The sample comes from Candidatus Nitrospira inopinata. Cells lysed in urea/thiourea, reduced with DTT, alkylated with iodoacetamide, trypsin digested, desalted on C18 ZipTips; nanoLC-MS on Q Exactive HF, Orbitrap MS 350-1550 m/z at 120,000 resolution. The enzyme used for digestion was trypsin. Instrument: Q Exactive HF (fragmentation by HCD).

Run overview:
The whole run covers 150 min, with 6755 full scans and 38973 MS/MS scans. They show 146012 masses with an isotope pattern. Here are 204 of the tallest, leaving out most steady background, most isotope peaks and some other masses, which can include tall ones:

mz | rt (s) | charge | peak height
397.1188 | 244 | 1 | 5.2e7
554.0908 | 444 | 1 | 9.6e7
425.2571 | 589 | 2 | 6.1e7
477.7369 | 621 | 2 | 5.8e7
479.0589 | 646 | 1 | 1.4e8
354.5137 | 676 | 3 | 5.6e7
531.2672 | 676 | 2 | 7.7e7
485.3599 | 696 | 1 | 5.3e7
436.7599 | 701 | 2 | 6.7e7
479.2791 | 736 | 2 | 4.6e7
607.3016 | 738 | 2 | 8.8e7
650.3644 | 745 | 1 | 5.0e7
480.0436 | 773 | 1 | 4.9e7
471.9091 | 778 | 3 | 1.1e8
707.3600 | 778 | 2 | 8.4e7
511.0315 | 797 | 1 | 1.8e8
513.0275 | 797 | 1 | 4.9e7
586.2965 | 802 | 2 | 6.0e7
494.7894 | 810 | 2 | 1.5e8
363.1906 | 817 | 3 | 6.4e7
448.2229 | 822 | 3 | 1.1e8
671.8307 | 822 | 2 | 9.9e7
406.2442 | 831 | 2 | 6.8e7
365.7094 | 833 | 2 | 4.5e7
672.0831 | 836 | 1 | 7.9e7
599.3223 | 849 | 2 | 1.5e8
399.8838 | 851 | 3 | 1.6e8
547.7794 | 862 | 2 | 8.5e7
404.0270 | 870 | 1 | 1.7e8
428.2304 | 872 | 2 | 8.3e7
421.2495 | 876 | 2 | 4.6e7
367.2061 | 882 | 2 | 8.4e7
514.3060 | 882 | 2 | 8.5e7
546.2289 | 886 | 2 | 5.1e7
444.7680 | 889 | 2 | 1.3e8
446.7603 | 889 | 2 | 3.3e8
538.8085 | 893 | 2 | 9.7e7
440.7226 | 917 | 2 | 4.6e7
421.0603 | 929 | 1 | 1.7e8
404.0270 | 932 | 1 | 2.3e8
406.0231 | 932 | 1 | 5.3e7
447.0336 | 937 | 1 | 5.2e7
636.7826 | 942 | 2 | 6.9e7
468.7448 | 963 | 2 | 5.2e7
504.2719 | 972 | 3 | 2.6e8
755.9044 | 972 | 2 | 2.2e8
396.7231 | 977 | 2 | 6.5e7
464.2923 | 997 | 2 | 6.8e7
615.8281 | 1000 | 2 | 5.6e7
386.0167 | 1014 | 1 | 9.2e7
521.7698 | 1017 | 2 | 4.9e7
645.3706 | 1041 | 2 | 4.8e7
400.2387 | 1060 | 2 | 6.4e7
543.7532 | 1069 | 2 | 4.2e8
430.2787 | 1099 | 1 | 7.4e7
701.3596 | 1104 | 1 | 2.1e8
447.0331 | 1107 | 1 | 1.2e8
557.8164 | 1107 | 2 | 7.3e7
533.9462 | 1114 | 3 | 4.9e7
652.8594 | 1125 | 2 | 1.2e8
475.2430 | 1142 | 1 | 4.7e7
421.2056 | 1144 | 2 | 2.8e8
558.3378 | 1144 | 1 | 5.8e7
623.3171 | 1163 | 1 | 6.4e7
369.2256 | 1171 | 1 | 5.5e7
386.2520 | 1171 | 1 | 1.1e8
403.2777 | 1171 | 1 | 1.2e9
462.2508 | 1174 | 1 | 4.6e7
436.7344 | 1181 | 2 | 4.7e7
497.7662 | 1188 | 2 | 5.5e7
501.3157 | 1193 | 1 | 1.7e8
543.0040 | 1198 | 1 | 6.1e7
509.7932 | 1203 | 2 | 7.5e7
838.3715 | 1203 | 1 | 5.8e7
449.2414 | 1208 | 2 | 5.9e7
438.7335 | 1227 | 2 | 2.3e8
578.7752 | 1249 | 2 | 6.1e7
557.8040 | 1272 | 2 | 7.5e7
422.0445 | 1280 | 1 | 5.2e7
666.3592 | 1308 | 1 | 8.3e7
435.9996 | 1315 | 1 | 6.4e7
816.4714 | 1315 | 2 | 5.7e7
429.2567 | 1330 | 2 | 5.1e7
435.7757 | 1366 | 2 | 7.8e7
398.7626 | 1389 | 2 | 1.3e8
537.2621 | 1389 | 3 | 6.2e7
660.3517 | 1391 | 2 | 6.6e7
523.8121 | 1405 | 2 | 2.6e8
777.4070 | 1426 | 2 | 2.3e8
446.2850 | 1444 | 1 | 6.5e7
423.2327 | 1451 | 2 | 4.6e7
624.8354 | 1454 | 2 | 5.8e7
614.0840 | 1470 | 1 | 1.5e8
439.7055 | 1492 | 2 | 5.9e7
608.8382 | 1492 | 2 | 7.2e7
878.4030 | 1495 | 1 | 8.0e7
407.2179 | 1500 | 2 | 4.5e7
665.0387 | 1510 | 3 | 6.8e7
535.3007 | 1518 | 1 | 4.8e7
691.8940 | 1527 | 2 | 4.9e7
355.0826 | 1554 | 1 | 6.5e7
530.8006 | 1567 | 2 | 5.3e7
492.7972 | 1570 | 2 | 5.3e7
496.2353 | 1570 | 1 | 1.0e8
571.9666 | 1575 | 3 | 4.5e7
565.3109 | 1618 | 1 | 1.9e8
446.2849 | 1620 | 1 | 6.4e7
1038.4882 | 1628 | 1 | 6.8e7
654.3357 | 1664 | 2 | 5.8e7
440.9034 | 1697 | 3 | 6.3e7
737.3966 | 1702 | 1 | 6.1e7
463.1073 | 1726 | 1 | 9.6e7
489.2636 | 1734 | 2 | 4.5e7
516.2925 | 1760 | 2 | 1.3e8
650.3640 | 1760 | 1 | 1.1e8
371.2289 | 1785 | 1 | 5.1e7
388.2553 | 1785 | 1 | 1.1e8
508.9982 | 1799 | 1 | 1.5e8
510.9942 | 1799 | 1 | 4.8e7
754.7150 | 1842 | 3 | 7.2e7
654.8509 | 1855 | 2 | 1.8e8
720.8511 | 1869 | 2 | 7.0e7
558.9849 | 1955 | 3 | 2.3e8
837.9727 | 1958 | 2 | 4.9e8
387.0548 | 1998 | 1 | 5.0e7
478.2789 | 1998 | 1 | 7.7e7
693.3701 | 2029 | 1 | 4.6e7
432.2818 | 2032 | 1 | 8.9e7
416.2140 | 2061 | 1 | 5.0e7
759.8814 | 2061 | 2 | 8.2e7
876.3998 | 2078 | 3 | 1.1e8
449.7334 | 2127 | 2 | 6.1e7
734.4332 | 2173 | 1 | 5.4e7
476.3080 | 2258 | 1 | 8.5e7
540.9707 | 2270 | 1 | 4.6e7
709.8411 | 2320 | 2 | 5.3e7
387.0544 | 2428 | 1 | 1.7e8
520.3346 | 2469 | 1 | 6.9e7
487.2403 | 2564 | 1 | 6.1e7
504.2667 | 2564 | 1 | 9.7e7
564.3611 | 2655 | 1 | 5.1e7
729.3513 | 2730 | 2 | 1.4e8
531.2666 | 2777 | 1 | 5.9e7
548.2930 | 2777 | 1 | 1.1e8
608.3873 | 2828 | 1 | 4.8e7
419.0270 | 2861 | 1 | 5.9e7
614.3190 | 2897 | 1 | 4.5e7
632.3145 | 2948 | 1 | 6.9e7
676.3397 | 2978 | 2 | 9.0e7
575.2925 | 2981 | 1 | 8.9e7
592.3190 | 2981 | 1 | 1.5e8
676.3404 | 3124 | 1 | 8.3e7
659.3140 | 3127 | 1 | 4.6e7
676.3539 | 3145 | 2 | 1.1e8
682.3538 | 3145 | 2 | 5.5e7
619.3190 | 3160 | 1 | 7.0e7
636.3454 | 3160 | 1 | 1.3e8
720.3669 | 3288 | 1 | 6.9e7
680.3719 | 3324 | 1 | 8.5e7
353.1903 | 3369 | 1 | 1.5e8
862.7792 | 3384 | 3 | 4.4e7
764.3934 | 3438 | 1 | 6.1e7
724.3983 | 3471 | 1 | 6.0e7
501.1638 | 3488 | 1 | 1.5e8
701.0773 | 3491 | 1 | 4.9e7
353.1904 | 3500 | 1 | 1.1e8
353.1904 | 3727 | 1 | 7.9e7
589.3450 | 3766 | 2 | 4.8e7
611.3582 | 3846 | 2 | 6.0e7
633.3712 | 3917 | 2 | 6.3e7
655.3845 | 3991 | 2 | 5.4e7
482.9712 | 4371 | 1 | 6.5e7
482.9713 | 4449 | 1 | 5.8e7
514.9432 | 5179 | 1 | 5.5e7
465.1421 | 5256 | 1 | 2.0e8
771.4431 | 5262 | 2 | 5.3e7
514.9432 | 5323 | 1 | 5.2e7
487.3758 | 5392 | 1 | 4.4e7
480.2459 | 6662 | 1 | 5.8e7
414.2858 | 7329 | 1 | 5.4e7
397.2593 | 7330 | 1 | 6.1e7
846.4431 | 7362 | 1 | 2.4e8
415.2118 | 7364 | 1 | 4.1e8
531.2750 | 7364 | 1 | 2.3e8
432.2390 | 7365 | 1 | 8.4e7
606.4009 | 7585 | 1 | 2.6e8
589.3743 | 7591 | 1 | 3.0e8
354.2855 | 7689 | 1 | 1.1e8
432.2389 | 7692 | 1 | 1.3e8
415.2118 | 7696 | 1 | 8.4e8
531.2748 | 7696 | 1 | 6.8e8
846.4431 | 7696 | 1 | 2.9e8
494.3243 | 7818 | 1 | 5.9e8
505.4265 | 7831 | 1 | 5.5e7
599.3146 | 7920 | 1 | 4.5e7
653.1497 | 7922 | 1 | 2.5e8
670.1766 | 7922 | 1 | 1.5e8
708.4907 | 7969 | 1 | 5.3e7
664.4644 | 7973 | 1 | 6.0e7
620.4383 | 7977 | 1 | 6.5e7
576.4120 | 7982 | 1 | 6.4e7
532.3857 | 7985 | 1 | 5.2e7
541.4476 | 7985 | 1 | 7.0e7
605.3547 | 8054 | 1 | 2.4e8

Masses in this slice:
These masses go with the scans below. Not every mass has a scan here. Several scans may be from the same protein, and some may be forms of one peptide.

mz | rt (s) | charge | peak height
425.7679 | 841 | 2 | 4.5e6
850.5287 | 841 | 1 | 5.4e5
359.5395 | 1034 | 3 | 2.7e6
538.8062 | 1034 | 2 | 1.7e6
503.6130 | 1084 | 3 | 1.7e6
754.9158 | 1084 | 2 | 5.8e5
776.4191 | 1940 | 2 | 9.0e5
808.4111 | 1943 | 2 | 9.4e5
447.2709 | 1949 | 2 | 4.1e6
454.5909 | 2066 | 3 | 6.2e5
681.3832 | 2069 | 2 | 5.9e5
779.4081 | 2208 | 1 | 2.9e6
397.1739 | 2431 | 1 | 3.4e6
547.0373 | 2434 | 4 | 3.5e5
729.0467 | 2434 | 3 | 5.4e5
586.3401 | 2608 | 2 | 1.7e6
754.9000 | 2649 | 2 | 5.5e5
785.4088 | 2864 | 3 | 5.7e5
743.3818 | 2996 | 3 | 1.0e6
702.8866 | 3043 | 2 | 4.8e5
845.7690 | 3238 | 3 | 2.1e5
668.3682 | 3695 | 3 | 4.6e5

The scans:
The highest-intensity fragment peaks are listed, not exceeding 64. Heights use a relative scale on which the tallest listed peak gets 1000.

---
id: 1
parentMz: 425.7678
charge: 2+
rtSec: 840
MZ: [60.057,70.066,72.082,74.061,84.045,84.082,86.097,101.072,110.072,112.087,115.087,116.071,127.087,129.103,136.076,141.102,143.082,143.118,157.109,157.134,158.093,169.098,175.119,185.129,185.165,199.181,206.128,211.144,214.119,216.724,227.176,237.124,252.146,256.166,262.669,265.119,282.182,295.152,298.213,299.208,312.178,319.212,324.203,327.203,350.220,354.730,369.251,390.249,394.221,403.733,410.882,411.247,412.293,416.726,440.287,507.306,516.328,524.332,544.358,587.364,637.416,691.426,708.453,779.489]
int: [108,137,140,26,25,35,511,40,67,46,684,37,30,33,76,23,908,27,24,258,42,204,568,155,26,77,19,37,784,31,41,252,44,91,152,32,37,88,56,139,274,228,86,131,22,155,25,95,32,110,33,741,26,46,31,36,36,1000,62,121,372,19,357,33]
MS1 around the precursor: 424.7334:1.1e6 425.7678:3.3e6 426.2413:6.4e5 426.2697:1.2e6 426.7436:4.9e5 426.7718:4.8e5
Proposed peptide: AAALLVHR 99%
Protein: UDP-3-O-acylglucosamine N-acyltransferase (lpxD, A0A0S4KVY2, Candidatus Nitrospira)
Explained peaks: {"imm V": 72.082, "imm L/I": 86.097, "imm H": 110.072, "imm R-NH3": 112.087, "a2": 115.087, "b2": 143.082, "y1-H2O": 157.109, "internal-AL-CO": 157.134, "y1-NH3": 158.093, "y1": 175.119, "internal-AL": 185.129, "internal-LL-CO": 199.181, "b3": 214.119, "internal-LL": 227.176, "internal-AAL": 256.166, "y4^2+": 262.669, "y2-NH3": 295.152, "internal-ALL": 298.213, "a4": 299.208, "y2": 312.178, "y5^2+": 319.212, "b4": 327.203, "internal-LVH": 350.220, "y6^2+": 354.730, "internal-AALL": 369.251, "y7^2+": 390.249, "y3-NH3": 394.221, "y3": 411.247, "a5": 412.293, "b5": 440.287, "y4-NH3": 507.306, "y4": 524.332, "y5": 637.416, "y6-NH3": 691.426, "y6": 708.453, "y7": 779.489}

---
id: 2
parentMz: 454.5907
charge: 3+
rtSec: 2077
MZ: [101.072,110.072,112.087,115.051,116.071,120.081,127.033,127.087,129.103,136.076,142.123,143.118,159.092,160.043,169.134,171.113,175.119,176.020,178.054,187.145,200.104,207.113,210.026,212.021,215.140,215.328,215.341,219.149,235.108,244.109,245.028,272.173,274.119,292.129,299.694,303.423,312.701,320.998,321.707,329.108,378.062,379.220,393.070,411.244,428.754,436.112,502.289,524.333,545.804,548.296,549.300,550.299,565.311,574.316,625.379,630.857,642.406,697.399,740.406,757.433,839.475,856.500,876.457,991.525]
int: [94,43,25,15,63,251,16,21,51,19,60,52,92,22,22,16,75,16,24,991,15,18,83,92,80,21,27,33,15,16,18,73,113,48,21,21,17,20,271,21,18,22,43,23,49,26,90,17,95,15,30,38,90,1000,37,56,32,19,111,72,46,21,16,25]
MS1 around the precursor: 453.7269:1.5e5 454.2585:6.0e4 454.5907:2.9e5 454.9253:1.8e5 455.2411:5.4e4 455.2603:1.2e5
Proposed peptide: TIGSFVDTIRPR 99%
Protein: Putative Peptidase M20 (NITINOP_1510, A0A0S4KR64, Candidatus Nitrospira)
Explained peaks: {"imm R-NH3": 112.087, "imm F": 120.081, "internal-IG-CO": 143.118, "internal-IG": 171.113, "y1": 175.119, "a2": 187.145, "internal-SF-CO": 207.113, "b2": 215.140, "internal-SF": 235.108, "y2": 272.173, "internal-GSF-H2O": 274.119, "internal-GSF": 292.129, "y5-H2O^2+": 312.701, "y5^2+": 321.707, "y6^2+": 379.220, "y3-NH3": 411.244, "y7^2+": 428.754, "y8^2+": 502.289, "y4-NH3": 524.333, "b10^2+": 545.804, "y10-H2O^2+": 565.311, "y10^2+": 574.316, "y5-NH3": 625.379, "y11^2+": 630.857, "y5": 642.406, "y6-NH3": 740.406, "y6": 757.433, "y7-NH3": 839.475, "y7": 856.500}

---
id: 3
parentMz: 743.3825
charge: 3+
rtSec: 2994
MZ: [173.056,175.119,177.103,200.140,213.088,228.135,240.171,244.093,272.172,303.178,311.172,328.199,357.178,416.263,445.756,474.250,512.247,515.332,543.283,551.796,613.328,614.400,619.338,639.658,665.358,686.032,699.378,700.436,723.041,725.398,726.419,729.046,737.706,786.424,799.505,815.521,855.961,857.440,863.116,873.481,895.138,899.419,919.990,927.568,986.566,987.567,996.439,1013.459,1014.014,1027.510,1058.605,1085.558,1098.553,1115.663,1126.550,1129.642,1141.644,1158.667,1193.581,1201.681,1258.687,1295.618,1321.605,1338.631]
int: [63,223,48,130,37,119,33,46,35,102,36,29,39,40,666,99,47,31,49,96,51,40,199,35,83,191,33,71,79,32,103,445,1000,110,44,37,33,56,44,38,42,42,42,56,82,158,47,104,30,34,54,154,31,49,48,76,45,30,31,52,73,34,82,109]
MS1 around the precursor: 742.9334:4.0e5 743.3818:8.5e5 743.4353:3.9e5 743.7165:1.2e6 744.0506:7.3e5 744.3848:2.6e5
Proposed peptide: (+43.01)-EAEQRLENIPDFIRPMAR 85%
Protein: Light-independent protochlorophyllide reductase subunit B-like C-terminal domain-containing protein (NITINOP_1279, A0A0S4KSW5, Candidatus Nitrospira)
Explained peaks: {"b1": 173.056, "y1": 175.119, "internal-NI-CO": 200.140, "internal-PD": 213.088, "internal-NI": 228.135, "b2": 244.093, "internal-LEN": 357.178, "y7^2+": 445.756, "y4": 474.250, "y9-NH3^2+": 543.283, "y9^2+": 551.796, "y5-NH3": 613.328, "y15^3+": 619.338, "y11^2+": 665.358, "y17^3+": 686.032, "precursor-NH3^3+": 737.706, "y13^2+": 786.424, "y14-NH3^2+": 855.961, "y7-NH3": 873.481, "b7": 899.419, "y15-NH3^2+": 919.990, "b8-NH3": 996.439, "b8": 1013.459, "b17^2+": 1027.510, "y9-NH3": 1085.558, "a9": 1098.553, "b9": 1126.550, "b11-NH3": 1321.605, "b11": 1338.631}

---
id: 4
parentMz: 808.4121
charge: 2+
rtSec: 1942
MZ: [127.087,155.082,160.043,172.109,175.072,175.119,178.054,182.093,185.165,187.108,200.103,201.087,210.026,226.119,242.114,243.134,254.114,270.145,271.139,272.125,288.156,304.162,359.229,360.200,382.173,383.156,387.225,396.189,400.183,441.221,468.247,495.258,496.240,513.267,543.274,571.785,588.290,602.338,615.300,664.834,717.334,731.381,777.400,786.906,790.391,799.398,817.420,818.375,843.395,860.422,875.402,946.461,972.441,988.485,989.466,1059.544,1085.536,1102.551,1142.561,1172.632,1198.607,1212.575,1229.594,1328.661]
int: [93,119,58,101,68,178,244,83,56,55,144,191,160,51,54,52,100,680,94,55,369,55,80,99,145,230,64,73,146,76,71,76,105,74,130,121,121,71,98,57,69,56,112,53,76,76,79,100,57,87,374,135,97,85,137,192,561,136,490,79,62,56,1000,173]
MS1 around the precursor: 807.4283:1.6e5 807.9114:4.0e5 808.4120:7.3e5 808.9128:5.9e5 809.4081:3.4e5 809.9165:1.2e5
Proposed peptide: SSLVSGPLGTEFHER 99%
Protein: Release factor glutamine methyltransferase (prmC, A0A0S4KKZ5, Candidatus Nitrospira)
Explained peaks: {"internal-GP-CO": 127.087, "internal-GP": 155.082, "b2": 175.072, "y1": 175.119, "internal-VS": 187.108, "internal-SGP": 242.114, "b3-H2O": 270.145, "b3": 288.156, "y2": 304.162, "a4": 359.229, "b4": 387.225, "y3": 441.221, "b6-H2O": 513.267, "y9^2+": 543.274, "y10^2+": 571.785, "y4": 588.290, "y11^2+": 615.300, "y12^2+": 664.834, "y5": 717.334, "precursor-H2O^2+": 799.398, "y6": 818.375, "y7": 875.402, "y8": 988.485, "y9": 1085.536, "y10": 1142.561, "y11-NH3": 1212.575, "y11": 1229.594, "y12": 1328.661}

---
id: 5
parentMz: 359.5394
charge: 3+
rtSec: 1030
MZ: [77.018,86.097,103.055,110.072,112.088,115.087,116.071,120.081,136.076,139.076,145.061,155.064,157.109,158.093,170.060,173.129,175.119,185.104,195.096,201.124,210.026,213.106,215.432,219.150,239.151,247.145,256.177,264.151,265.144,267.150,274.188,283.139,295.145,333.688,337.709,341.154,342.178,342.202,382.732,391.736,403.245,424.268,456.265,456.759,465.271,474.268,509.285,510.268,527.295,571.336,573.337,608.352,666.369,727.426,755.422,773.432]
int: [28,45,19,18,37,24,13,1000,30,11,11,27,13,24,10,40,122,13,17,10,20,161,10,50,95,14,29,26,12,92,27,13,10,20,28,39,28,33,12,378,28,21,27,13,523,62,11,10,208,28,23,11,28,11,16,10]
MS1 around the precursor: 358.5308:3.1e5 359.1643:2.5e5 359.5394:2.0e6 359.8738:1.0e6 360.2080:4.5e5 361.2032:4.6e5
Proposed peptide: FFVRPAPSR 99%
Protein: UDP-3-O-acylglucosamine N-acyltransferase (lpxD, A0A0S4KVY2, Candidatus Nitrospira)
Explained peaks: {"imm R-NH3": 112.088, "imm F": 120.081, "y1-H2O": 157.109, "y1-NH3": 158.093, "y1": 175.119, "internal-FV-CO": 219.150, "internal-FV": 247.145, "internal-VR": 256.177, "y5^2+": 264.151, "a2": 267.150, "b2": 295.145, "y6-NH3^2+": 333.688, "y3-NH3": 342.178, "y6^2+": 342.202, "y7-H2O^2+": 382.732, "y7^2+": 391.736, "internal-FVR": 403.245, "internal-VRPA": 424.268, "y8-H2O^2+": 456.265, "y8-NH3^2+": 456.759, "y8^2+": 465.271, "y5-H2O": 509.285, "y5-NH3": 510.268, "y5": 527.295, "y6-NH3": 666.369}

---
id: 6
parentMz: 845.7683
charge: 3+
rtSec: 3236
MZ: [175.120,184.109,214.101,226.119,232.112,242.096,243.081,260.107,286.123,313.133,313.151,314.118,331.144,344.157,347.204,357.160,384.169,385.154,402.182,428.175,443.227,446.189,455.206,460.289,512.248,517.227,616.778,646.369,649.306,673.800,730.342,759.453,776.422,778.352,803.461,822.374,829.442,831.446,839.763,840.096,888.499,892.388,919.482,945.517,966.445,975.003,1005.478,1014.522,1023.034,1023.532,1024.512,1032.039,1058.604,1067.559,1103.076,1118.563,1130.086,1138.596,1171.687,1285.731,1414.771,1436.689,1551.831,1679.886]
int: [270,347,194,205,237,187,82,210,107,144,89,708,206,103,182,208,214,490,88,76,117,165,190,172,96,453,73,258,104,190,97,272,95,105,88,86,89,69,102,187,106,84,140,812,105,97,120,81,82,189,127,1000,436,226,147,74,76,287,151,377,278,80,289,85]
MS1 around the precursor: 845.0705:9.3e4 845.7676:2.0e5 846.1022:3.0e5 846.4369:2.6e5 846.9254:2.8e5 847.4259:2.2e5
Proposed peptide: QMAAAPQSAQHENLLGELWLATR 99%
Protein: Uncharacterized protein (NITINOP_2454, A0A0S4L0A2, Candidatus Nitrospira)
Explained peaks: {"y1": 175.120, "internal-PQ": 226.119, "a2": 232.112, "b2-H2O": 242.096, "b2-NH3": 243.081, "b2": 260.107, "b3-H2O": 313.133, "internal-PQS": 313.151, "b3-NH3": 314.118, "b3": 331.144, "y3": 347.204, "b4-H2O": 384.169, "b4-NH3": 385.154, "b4": 402.182, "b5-H2O": 455.206, "y4": 460.289, "internal-PQSAQ": 512.248, "b12-H2O^2+": 616.778, "y5": 646.369, "internal-PQSAQH": 649.306, "b13-H2O^2+": 673.800, "b14-H2O^2+": 730.342, "y6": 759.453, "y13^2+": 776.422, "y14-H2O^2+": 831.446, "precursor-H2O^3+": 839.763, "precursor-NH3^3+": 840.096, "y7": 888.499, "y16^2+": 919.482, "y8": 945.517, "b10-H2O": 966.445, "y17-NH3^2+": 975.003, "y18-H2O^2+": 1023.034, "y18-NH3^2+": 1023.532, "y18^2+": 1032.039, "y9": 1058.604, "y19^2+": 1067.559, "y20^2+": 1103.076, "y21-NH3^2+": 1130.086, "y21^2+": 1138.596, "y10": 1171.687, "y11": 1285.731, "y12": 1414.771, "y13": 1551.831, "y14": 1679.886}

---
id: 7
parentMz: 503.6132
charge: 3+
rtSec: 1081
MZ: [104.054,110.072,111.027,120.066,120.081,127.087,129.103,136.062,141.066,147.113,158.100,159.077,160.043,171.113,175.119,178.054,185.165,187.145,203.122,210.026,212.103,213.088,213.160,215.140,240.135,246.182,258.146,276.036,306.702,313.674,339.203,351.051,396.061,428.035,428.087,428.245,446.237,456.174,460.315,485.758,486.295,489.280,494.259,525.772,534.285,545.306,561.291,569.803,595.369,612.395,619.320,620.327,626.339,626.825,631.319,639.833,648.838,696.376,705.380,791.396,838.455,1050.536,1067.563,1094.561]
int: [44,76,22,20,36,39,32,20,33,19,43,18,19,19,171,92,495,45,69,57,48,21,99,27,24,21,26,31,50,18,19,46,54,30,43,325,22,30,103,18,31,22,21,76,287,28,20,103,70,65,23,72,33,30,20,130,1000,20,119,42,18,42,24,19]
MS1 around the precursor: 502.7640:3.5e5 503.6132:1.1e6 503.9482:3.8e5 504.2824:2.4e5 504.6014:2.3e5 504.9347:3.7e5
Proposed peptide: VIGTAPDNEPARLR 99%
Protein: Uncharacterized protein (NITINOP_2454, A0A0S4L0A2, Candidatus Nitrospira)
Explained peaks: {"internal-GT-H2O": 141.066, "internal-GT": 159.077, "internal-IG": 171.113, "y1": 175.119, "a2": 185.165, "internal-PD": 213.088, "b2": 213.160, "y5^2+": 306.702, "y7^2+": 428.245, "internal-PDNE": 456.174, "y8^2+": 485.758, "y9-NH3^2+": 525.772, "y9^2+": 534.285, "y10-NH3^2+": 561.291, "y10^2+": 569.803, "y5-NH3": 595.369, "y5": 612.395, "y11^2+": 620.327, "y12-H2O^2+": 639.833, "y12^2+": 648.838, "y13-H2O^2+": 696.376, "y13^2+": 705.380, "y7-NH3": 838.455, "y9-NH3": 1050.536, "y9": 1067.563}

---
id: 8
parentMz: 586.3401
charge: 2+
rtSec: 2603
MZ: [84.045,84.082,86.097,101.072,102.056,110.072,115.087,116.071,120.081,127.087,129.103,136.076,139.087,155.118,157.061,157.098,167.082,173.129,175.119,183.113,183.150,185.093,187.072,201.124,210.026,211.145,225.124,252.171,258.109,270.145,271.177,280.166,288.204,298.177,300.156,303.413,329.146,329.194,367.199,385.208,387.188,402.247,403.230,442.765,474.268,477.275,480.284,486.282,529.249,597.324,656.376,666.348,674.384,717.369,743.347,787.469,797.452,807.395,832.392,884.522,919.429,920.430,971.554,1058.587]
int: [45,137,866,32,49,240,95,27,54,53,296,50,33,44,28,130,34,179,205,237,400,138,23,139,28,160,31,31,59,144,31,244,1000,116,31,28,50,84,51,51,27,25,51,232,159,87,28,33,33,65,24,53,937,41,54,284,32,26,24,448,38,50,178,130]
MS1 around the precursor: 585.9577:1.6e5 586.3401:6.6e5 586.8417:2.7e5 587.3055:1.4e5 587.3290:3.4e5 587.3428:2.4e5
Proposed peptide: LSSPISLADIR 99%
Protein: UDP-3-O-acylglucosamine N-acyltransferase (lpxD, A0A0S4KVY2, Candidatus Nitrospira)
Explained peaks: {"imm L/I": 86.097, "internal-SP-CO": 157.098, "internal-SP-H2O": 167.082, "a2": 173.129, "y1": 175.119, "b2-H2O": 183.113, "internal-PI-CO": 183.150, "internal-SP": 185.093, "internal-AD": 187.072, "b2": 201.124, "internal-PI": 211.145, "b3-H2O": 270.145, "y2-NH3": 271.177, "internal-SPI-H2O": 280.166, "y2": 288.204, "internal-SPI": 298.177, "internal-LAD": 300.156, "b4-H2O": 367.199, "b4": 385.208, "internal-SLAD": 387.188, "y3": 403.230, "y8^2+": 442.765, "y4": 474.268, "y9-H2O^2+": 477.275, "b5-H2O": 480.284, "y9^2+": 486.282, "internal-PISLAD": 597.324, "y6-H2O": 656.376, "y6": 674.384, "y7": 787.469, "y8": 884.522, "y9": 971.554, "y10": 1058.587}

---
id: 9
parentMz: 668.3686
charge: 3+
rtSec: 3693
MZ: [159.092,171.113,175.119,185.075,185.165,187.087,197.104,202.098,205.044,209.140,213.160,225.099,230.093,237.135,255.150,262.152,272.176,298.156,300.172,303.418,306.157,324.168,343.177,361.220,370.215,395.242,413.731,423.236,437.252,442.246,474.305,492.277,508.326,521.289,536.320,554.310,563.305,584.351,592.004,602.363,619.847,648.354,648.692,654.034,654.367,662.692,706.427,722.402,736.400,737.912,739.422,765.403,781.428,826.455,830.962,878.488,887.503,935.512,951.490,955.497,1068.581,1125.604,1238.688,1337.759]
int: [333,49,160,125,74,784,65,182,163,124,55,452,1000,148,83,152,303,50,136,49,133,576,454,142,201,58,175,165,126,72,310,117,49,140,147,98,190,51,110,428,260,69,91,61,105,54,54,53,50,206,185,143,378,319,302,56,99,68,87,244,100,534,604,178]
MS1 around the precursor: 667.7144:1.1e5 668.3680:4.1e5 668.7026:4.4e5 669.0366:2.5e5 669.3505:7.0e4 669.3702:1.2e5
Proposed peptide: (+43.01)-WIVSHVLGLESHQLVSR 90%
Protein: Release factor glutamine methyltransferase (prmC, A0A0S4KKZ5, Candidatus Nitrospira)
Explained peaks: {"imm W": 159.092, "internal-LG": 171.113, "y1": 175.119, "internal-IV-CO": 185.165, "internal-SH-CO": 197.104, "a1": 202.098, "internal-HV-CO": 209.140, "internal-IV": 213.160, "internal-SH": 225.099, "b1": 230.093, "internal-HV": 237.135, "y2": 262.152, "internal-VSH-H2O": 306.157, "internal-VSH": 324.168, "b2": 343.177, "y3": 361.220, "y6^2+": 370.215, "y7^2+": 413.731, "internal-VSHV": 423.236, "internal-IVSH": 437.252, "b3": 442.246, "y4": 474.305, "y14^3+": 521.289, "y15^3+": 554.310, "y10^2+": 563.305, "y5-H2O": 584.351, "y16^3+": 592.004, "y5": 602.363, "y11^2+": 619.847, "precursor-NH3^3+": 662.692, "y6-NH3": 722.402, "y13^2+": 737.912, "y6": 739.422, "b6": 765.403, "y14^2+": 781.428, "y7": 826.455, "y15^2+": 830.962, "b7": 878.488, "y16^2+": 887.503, "b8": 935.512, "y8": 955.497, "y9": 1068.581, "y10": 1125.604, "y11": 1238.688, "y12": 1337.759}

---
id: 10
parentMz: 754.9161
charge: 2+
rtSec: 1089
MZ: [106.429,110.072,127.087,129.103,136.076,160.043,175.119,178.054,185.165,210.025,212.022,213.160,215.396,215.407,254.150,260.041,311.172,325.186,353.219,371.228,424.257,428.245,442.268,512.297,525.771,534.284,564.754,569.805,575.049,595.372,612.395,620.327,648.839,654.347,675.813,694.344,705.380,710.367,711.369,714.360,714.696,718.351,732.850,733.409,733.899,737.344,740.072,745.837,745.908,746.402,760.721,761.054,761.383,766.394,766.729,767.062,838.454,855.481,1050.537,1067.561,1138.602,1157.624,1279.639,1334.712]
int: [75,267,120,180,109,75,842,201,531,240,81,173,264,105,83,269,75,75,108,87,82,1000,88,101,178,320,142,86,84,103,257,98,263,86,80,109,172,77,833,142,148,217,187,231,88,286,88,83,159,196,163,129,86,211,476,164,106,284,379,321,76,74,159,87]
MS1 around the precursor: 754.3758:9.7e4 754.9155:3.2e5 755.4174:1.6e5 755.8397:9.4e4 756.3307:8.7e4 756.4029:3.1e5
Same neutral mass as scan 7, in a different charge state and at about the same time. Shared peaks include that scan's y5, y7^2+, y9, y9^2+, y10^2+, y11^2+, y12^2+ and y13^2+.
Proposed peptide: VIGTAPDNEPARLR 99%
Protein: Uncharacterized protein (NITINOP_2454, A0A0S4L0A2, Candidatus Nitrospira)
Explained peaks: {"y1": 175.119, "a2": 185.165, "b2": 213.160, "b4-H2O": 353.219, "b4": 371.228, "b5-H2O": 424.257, "y7^2+": 428.245, "b5": 442.268, "y9-NH3^2+": 525.771, "y9^2+": 534.284, "y10^2+": 569.805, "y5-NH3": 595.372, "y5": 612.395, "y11^2+": 620.327, "y12^2+": 648.839, "b7": 654.347, "y13^2+": 705.380, "precursor-H2O^2+": 745.908, "precursor-NH3^2+": 746.402, "y7-NH3": 838.454, "y7": 855.481, "y9-NH3": 1050.537, "y9": 1067.561, "y10": 1138.602, "y12-NH3": 1279.639, "b13": 1334.712}

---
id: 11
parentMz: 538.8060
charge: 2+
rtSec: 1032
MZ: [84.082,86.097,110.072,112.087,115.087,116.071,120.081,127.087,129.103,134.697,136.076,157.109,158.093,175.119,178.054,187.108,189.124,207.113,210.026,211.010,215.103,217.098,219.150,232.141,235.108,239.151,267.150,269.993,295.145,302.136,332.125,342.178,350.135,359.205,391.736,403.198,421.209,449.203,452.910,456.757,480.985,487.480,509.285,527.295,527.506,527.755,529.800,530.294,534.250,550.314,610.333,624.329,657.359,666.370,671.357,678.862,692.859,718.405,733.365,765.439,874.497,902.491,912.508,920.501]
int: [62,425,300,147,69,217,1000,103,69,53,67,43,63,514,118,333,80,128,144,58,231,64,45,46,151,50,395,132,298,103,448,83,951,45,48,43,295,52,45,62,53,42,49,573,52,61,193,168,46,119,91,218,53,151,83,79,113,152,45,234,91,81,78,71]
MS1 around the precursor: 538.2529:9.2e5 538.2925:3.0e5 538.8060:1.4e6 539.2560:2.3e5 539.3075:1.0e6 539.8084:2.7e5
The same neutral mass as scan 5, in a different charge state and at about the same time. The peaks in common include scan 5's b2, y1, y5 and y7^2+.
Proposed peptide: FFVRPAPSR 85%
Protein: UDP-3-O-acylglucosamine N-acyltransferase (lpxD, A0A0S4KVY2, Candidatus Nitrospira)
Explained peaks: {"imm R-NH3": 112.087, "imm F": 120.081, "y1-H2O": 157.109, "y1-NH3": 158.093, "y1": 175.119, "y4-NH3^2+": 207.113, "a2": 267.150, "b2": 295.145, "y3-NH3": 342.178, "y3": 359.205, "y7^2+": 391.736, "y8-NH3^2+": 456.757, "y5-H2O": 509.285, "y5": 527.295, "precursor-H2O^2+": 529.800, "precursor-NH3^2+": 530.294, "b4": 550.314, "y6-NH3": 666.370, "b6": 718.405, "y7-NH3": 765.439, "a8": 874.497, "b8": 902.491, "y8-NH3": 912.508}

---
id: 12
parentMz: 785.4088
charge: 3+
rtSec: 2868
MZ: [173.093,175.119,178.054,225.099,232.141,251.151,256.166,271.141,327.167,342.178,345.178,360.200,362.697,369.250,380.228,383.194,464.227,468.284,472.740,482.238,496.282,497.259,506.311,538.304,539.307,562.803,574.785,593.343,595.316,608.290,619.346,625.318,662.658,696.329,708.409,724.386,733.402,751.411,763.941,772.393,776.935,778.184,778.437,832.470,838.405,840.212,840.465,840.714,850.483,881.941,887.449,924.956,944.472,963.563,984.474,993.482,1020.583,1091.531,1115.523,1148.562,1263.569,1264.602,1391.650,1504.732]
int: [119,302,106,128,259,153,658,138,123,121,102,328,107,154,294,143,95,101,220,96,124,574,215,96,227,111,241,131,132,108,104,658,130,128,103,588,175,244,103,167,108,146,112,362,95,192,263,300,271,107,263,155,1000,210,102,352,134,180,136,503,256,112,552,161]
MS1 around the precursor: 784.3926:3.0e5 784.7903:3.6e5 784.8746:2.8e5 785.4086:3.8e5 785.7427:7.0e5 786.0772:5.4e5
Proposed peptide: (+43.01)-VIIHSGTVIGADGFGYVQHQGR 90%
Protein: UDP-3-O-acylglucosamine N-acyltransferase (lpxD, A0A0S4KVY2, Candidatus Nitrospira)
Explained peaks: {"y1": 175.119, "internal-HS": 225.099, "y2": 232.141, "internal-IH": 251.151, "b2": 256.166, "internal-SGTV": 345.178, "y3": 360.200, "y6^2+": 362.697, "b3": 369.250, "y8-NH3^2+": 464.227, "y8^2+": 472.740, "y4": 497.259, "b4": 506.311, "y10^2+": 574.785, "b5": 593.343, "y5-NH3": 608.290, "y5": 625.318, "y19^3+": 662.658, "y13^2+": 696.329, "y6": 724.386, "b7-H2O": 733.402, "b7": 751.411, "b8-H2O": 832.470, "b8": 850.483, "y7": 887.449, "y18^2+": 924.956, "y8": 944.472, "b9": 963.563, "y19-H2O^2+": 984.474, "y19^2+": 993.482, "b10": 1020.583, "y9": 1091.531, "y10": 1148.562, "y13": 1391.650, "y14": 1504.732}

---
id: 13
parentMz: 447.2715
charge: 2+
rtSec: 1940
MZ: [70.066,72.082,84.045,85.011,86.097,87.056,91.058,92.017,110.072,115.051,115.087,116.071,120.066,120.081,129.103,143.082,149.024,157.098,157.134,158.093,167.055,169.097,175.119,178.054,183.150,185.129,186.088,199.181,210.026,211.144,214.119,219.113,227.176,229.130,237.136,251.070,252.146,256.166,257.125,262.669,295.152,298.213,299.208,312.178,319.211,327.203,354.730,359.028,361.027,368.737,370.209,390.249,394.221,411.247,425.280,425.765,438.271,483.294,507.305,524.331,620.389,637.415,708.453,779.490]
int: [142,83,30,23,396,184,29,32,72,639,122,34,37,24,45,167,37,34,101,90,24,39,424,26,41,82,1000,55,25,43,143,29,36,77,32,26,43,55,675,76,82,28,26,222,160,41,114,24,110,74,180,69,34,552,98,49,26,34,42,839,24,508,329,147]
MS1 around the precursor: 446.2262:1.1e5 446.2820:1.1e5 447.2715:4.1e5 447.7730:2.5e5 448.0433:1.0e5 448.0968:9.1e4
Compared with scan 1, this peptide measures about 43.01 Da heavier. Shared peaks include scan 1's y4, y4^2+, y5, y5^2+, y6, y6^2+, y7 and y7^2+. Moved by the same mass: scan 1's b2 to 186.088, b3 to 257.125, b4 to 370.209, b5 to 483.294.
Proposed peptide: (+43.01)-AAALLVHR 90%
Protein: UDP-3-O-acylglucosamine N-acyltransferase (lpxD, A0A0S4KVY2, Candidatus Nitrospira)
Explained peaks: {"imm V": 72.082, "imm L/I": 86.097, "a1": 87.056, "imm H": 110.072, "b1": 115.051, "internal-AA-CO": 115.087, "internal-AA": 143.082, "internal-AL-CO": 157.134, "a2": 158.093, "y1": 175.119, "internal-AL": 185.129, "b2": 186.088, "internal-LL-CO": 199.181, "internal-LL": 227.176, "a3": 229.130, "internal-VH": 237.136, "internal-AAL": 256.166, "b3": 257.125, "y4^2+": 262.669, "y2-NH3": 295.152, "internal-ALL": 298.213, "y2": 312.178, "y5^2+": 319.211, "y6^2+": 354.730, "b4": 370.209, "y7^2+": 390.249, "y3-NH3": 394.221, "y3": 411.247, "b5": 483.294, "y4-NH3": 507.305, "y4": 524.331, "y5-NH3": 620.389, "y5": 637.415, "y6": 708.453, "y7": 779.490}

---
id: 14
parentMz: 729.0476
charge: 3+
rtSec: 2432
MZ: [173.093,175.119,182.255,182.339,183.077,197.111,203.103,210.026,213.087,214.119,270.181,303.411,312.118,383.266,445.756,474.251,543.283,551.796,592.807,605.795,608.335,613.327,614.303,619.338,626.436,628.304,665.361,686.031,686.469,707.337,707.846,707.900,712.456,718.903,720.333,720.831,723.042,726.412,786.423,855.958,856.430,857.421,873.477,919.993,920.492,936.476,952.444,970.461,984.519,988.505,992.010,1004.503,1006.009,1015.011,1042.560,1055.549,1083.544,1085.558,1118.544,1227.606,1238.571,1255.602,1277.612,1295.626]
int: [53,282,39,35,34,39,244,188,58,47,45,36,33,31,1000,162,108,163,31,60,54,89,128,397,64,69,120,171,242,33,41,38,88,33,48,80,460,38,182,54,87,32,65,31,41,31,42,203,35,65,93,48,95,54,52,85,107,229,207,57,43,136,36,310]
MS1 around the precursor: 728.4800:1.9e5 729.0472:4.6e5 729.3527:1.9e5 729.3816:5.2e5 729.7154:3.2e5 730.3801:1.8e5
Against scan 3, this peptide measures about 43.00 Da lighter. Shared peaks include scan 3's y1, y4, y7^2+, y9^2+, y11^2+, y13^2+, y15^3+ and y17^3+. Shifted by that mass, divided by the ion's charge: that scan's b8 to 970.461, b9 to 1083.544, b11 to 1295.626, b17^2+ to 1006.009.
Proposed peptide: EAEQRLENIPDFIRPMAR 90%
Protein: Light-independent protochlorophyllide reductase subunit B-like C-terminal domain-containing protein (NITINOP_1279, A0A0S4KSW5, Candidatus Nitrospira)
Explained peaks: {"a2": 173.093, "y1": 175.119, "b2-H2O": 183.077, "internal-PD": 213.087, "b3-H2O": 312.118, "y7^2+": 445.756, "y4": 474.251, "y9-NH3^2+": 543.283, "y9^2+": 551.796, "y10^2+": 608.335, "y5-NH3": 613.327, "y15^3+": 619.338, "y11^2+": 665.361, "y17^3+": 686.031, "precursor-H2O^3+": 723.042, "y6-NH3": 726.412, "y13^2+": 786.423, "y14-NH3^2+": 855.958, "y7-NH3": 873.477, "y15-NH3^2+": 919.993, "y15-NH3^2+ isotope": 920.492, "b8-H2O": 952.444, "b8": 970.461, "y16-NH3^2+": 984.519, "y8-NH3": 988.505, "b17^2+": 1006.009, "a9": 1055.549, "b9": 1083.544, "y9-NH3": 1085.558, "b11-H2O": 1277.612, "b11": 1295.626}

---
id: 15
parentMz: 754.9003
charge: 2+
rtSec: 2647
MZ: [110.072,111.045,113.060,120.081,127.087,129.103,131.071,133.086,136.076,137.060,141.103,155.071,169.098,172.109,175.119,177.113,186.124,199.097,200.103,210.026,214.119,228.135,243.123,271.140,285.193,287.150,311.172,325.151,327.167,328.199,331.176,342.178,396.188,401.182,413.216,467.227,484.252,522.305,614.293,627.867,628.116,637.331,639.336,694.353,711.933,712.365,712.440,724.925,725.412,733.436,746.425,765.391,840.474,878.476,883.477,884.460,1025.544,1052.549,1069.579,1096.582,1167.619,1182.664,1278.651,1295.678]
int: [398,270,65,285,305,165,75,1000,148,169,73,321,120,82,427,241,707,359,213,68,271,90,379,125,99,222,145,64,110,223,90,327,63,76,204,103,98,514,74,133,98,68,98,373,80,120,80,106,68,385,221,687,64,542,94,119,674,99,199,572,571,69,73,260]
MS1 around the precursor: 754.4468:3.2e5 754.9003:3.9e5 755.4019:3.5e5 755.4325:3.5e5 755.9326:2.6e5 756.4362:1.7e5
Proposed peptide: NVQAAFIAGDAYLR 99%
Protein: Uncharacterized protein (NITINOP_2454, A0A0S4L0A2, Candidatus Nitrospira)
Explained peaks: {"imm F": 120.081, "imm Y": 136.076, "internal-QA-CO": 172.109, "y1": 175.119, "a2": 186.124, "internal-QA": 200.103, "b2": 214.119, "internal-VQ": 228.135, "internal-QAA": 271.140, "b3-NH3": 325.151, "b3": 342.178, "b4-NH3": 396.188, "b4": 413.216, "b5-NH3": 467.227, "b5": 484.252, "y4": 522.305, "b6-NH3": 614.293, "y5": 637.331, "y12-H2O^2+": 639.336, "y6": 694.353, "y7": 765.391, "y8": 878.476, "y9": 1025.544, "y10": 1096.582, "y11": 1167.619, "y12-NH3": 1278.651, "y12": 1295.678}

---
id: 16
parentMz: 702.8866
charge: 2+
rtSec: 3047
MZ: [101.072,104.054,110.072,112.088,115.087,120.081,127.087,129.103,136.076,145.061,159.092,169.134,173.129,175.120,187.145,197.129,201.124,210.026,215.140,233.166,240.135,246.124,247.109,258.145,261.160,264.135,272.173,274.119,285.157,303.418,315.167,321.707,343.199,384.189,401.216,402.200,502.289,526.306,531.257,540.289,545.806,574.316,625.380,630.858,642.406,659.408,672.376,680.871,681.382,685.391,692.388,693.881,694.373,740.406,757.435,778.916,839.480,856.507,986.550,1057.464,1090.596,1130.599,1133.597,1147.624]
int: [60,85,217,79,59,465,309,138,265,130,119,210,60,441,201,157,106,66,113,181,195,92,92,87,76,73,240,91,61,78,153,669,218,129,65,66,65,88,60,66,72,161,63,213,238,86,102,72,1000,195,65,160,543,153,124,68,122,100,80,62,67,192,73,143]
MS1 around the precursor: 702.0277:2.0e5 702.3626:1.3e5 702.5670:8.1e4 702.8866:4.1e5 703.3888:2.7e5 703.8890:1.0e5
Against scan 2, the neutral mass is about 43.01 Da heavier. Recurring here: scan 2's y1, y2, y5, y6, y7, y8^2+, y10^2+ and y11^2+. Shifted by that mass: scan 2's b2 to 258.145.
Proposed peptide: (+43.01)-TIGSFVDTIRPR 90%
Protein: Putative Peptidase M20 (NITINOP_1510, A0A0S4KR64, Candidatus Nitrospira)
Explained peaks: {"imm R-NH3": 112.088, "imm F": 120.081, "b1": 145.061, "y1": 175.120, "internal-TI-CO": 187.145, "internal-TI-H2O": 197.129, "internal-TI": 215.140, "b2-H2O": 240.135, "b2": 258.145, "y2": 272.173, "b3": 315.167, "b4-H2O": 384.189, "b4": 402.200, "y8^2+": 502.289, "b5-H2O": 531.257, "y9^2+": 545.806, "y10^2+": 574.316, "y5-NH3": 625.380, "y11^2+": 630.858, "y5": 642.406, "precursor-H2O^2+": 693.881, "precursor-NH3^2+": 694.373, "y6-NH3": 740.406, "y6": 757.435, "y7-NH3": 839.480, "y7": 856.507, "y8-NH3": 986.550, "y9": 1090.596, "y10-NH3": 1130.599, "b10": 1133.597, "y10": 1147.624}

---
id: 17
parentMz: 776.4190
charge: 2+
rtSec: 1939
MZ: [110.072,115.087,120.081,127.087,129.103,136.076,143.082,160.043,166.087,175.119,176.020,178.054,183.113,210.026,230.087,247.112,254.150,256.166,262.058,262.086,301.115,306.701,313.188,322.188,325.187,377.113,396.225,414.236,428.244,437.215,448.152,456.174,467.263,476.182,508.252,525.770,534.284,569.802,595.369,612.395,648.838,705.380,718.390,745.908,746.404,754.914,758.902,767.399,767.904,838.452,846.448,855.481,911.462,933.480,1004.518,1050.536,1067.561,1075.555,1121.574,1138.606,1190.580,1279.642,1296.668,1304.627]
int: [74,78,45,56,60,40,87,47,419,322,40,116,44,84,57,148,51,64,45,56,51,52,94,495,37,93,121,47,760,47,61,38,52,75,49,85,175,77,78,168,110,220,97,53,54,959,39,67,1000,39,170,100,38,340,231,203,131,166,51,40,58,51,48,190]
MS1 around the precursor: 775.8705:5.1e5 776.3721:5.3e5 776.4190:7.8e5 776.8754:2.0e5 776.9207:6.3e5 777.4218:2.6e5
Compared with scan 7, the neutral mass is about 43.01 Da heavier. Recurring here: that scan's y1, y5, y7^2+, y9, y9^2+, y10^2+, y12^2+ and y13^2+. Moved by the same mass: that scan's b2 to 256.166.
Proposed peptide: (+43.01)-VIGTAPDNEPARLR 90%
Protein: Uncharacterized protein (NITINOP_2454, A0A0S4L0A2, Candidatus Nitrospira)
Explained peaks: {"a1": 115.087, "b1": 143.082, "y1": 175.119, "b2": 256.166, "b3": 313.188, "b4-H2O": 396.225, "b4": 414.236, "y7^2+": 428.244, "internal-PDNE": 456.174, "b5-H2O": 467.263, "y9-NH3^2+": 525.770, "y9^2+": 534.284, "y10^2+": 569.802, "y5-NH3": 595.369, "y5": 612.395, "y12^2+": 648.838, "y13^2+": 705.380, "precursor-NH3^2+": 767.904, "y7-NH3": 838.452, "y7": 855.481, "y9-NH3": 1050.536, "y9": 1067.561, "y10-NH3": 1121.574, "y10": 1138.606, "y12-NH3": 1279.642, "y12": 1296.668}

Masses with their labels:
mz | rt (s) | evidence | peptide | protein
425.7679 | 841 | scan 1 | AAALLVHR | lpxD
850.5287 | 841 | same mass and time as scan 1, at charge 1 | AAALLVHR | lpxD
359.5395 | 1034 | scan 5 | FFVRPAPSR | lpxD
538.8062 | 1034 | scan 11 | FFVRPAPSR | lpxD
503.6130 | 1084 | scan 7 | VIGTAPDNEPARLR | Uncharacterized protein (A0A0S4L0A2)
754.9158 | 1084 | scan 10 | VIGTAPDNEPARLR | Uncharacterized protein (A0A0S4L0A2)
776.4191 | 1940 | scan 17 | (+43.01)-VIGTAPDNEPARLR | Uncharacterized protein (A0A0S4L0A2)
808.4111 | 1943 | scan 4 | SSLVSGPLGTEFHER | prmC
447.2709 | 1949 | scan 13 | (+43.01)-AAALLVHR | lpxD
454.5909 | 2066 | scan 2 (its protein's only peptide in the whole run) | TIGSFVDTIRPR | Putative Peptidase M20 (A0A0S4KR64) (rests on one peptide)
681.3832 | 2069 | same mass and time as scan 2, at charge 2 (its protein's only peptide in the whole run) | TIGSFVDTIRPR | Putative Peptidase M20 (A0A0S4KR64) (rests on one peptide)
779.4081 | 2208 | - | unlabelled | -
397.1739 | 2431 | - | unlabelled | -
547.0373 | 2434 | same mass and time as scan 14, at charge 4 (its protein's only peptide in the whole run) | EAEQRLENIPDFIRPMAR | Light-independent protochlorophyllide reductase subunit B-like C-terminal domain-containing protein (A0A0S4KSW5) (rests on one peptide)
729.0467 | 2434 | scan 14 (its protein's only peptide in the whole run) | EAEQRLENIPDFIRPMAR | Light-independent protochlorophyllide reductase subunit B-like C-terminal domain-containing protein (A0A0S4KSW5) (rests on one peptide)
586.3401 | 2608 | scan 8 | LSSPISLADIR | lpxD
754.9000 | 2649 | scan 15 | NVQAAFIAGDAYLR | Uncharacterized protein (A0A0S4L0A2)
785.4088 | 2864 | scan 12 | (+43.01)-VIIHSGTVIGADGFGYVQHQGR | lpxD
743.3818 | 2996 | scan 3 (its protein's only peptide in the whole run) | (+43.01)-EAEQRLENIPDFIRPMAR | Light-independent protochlorophyllide reductase subunit B-like C-terminal domain-containing protein (A0A0S4KSW5) (rests on one peptide)
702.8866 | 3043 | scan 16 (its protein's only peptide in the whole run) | (+43.01)-TIGSFVDTIRPR | Putative Peptidase M20 (A0A0S4KR64) (rests on one peptide)
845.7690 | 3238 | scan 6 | QMAAAPQSAQHENLLGELWLATR | Uncharacterized protein (A0A0S4L0A2)
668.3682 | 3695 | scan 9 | (+43.01)-WIVSHVLGLESHQLVSR | prmC

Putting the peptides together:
- Scans 1, 5, 8, 11, 12 and 13: 4 peptides of UDP-3-O-acylglucosamine N-acyltransferase (lpxD, A0A0S4KVY2, Candidatus Nitrospira). These scans cover residues 6-16, 62-69, 95-103 and 175-196 of its 367 residues.
- Scans 4 and 9: 2 peptides of Release factor glutamine methyltransferase (prmC, A0A0S4KKZ5, Candidatus Nitrospira). These scans cover residues 32-48 and 218-232 of its 291 residues.
- Scans 6, 7, 10, 15 and 17: 3 peptides of Uncharacterized protein (NITINOP_2454, A0A0S4L0A2, Candidatus Nitrospira). These scans cover residues 230-243, 441-454 and 536-558 of its 761 residues.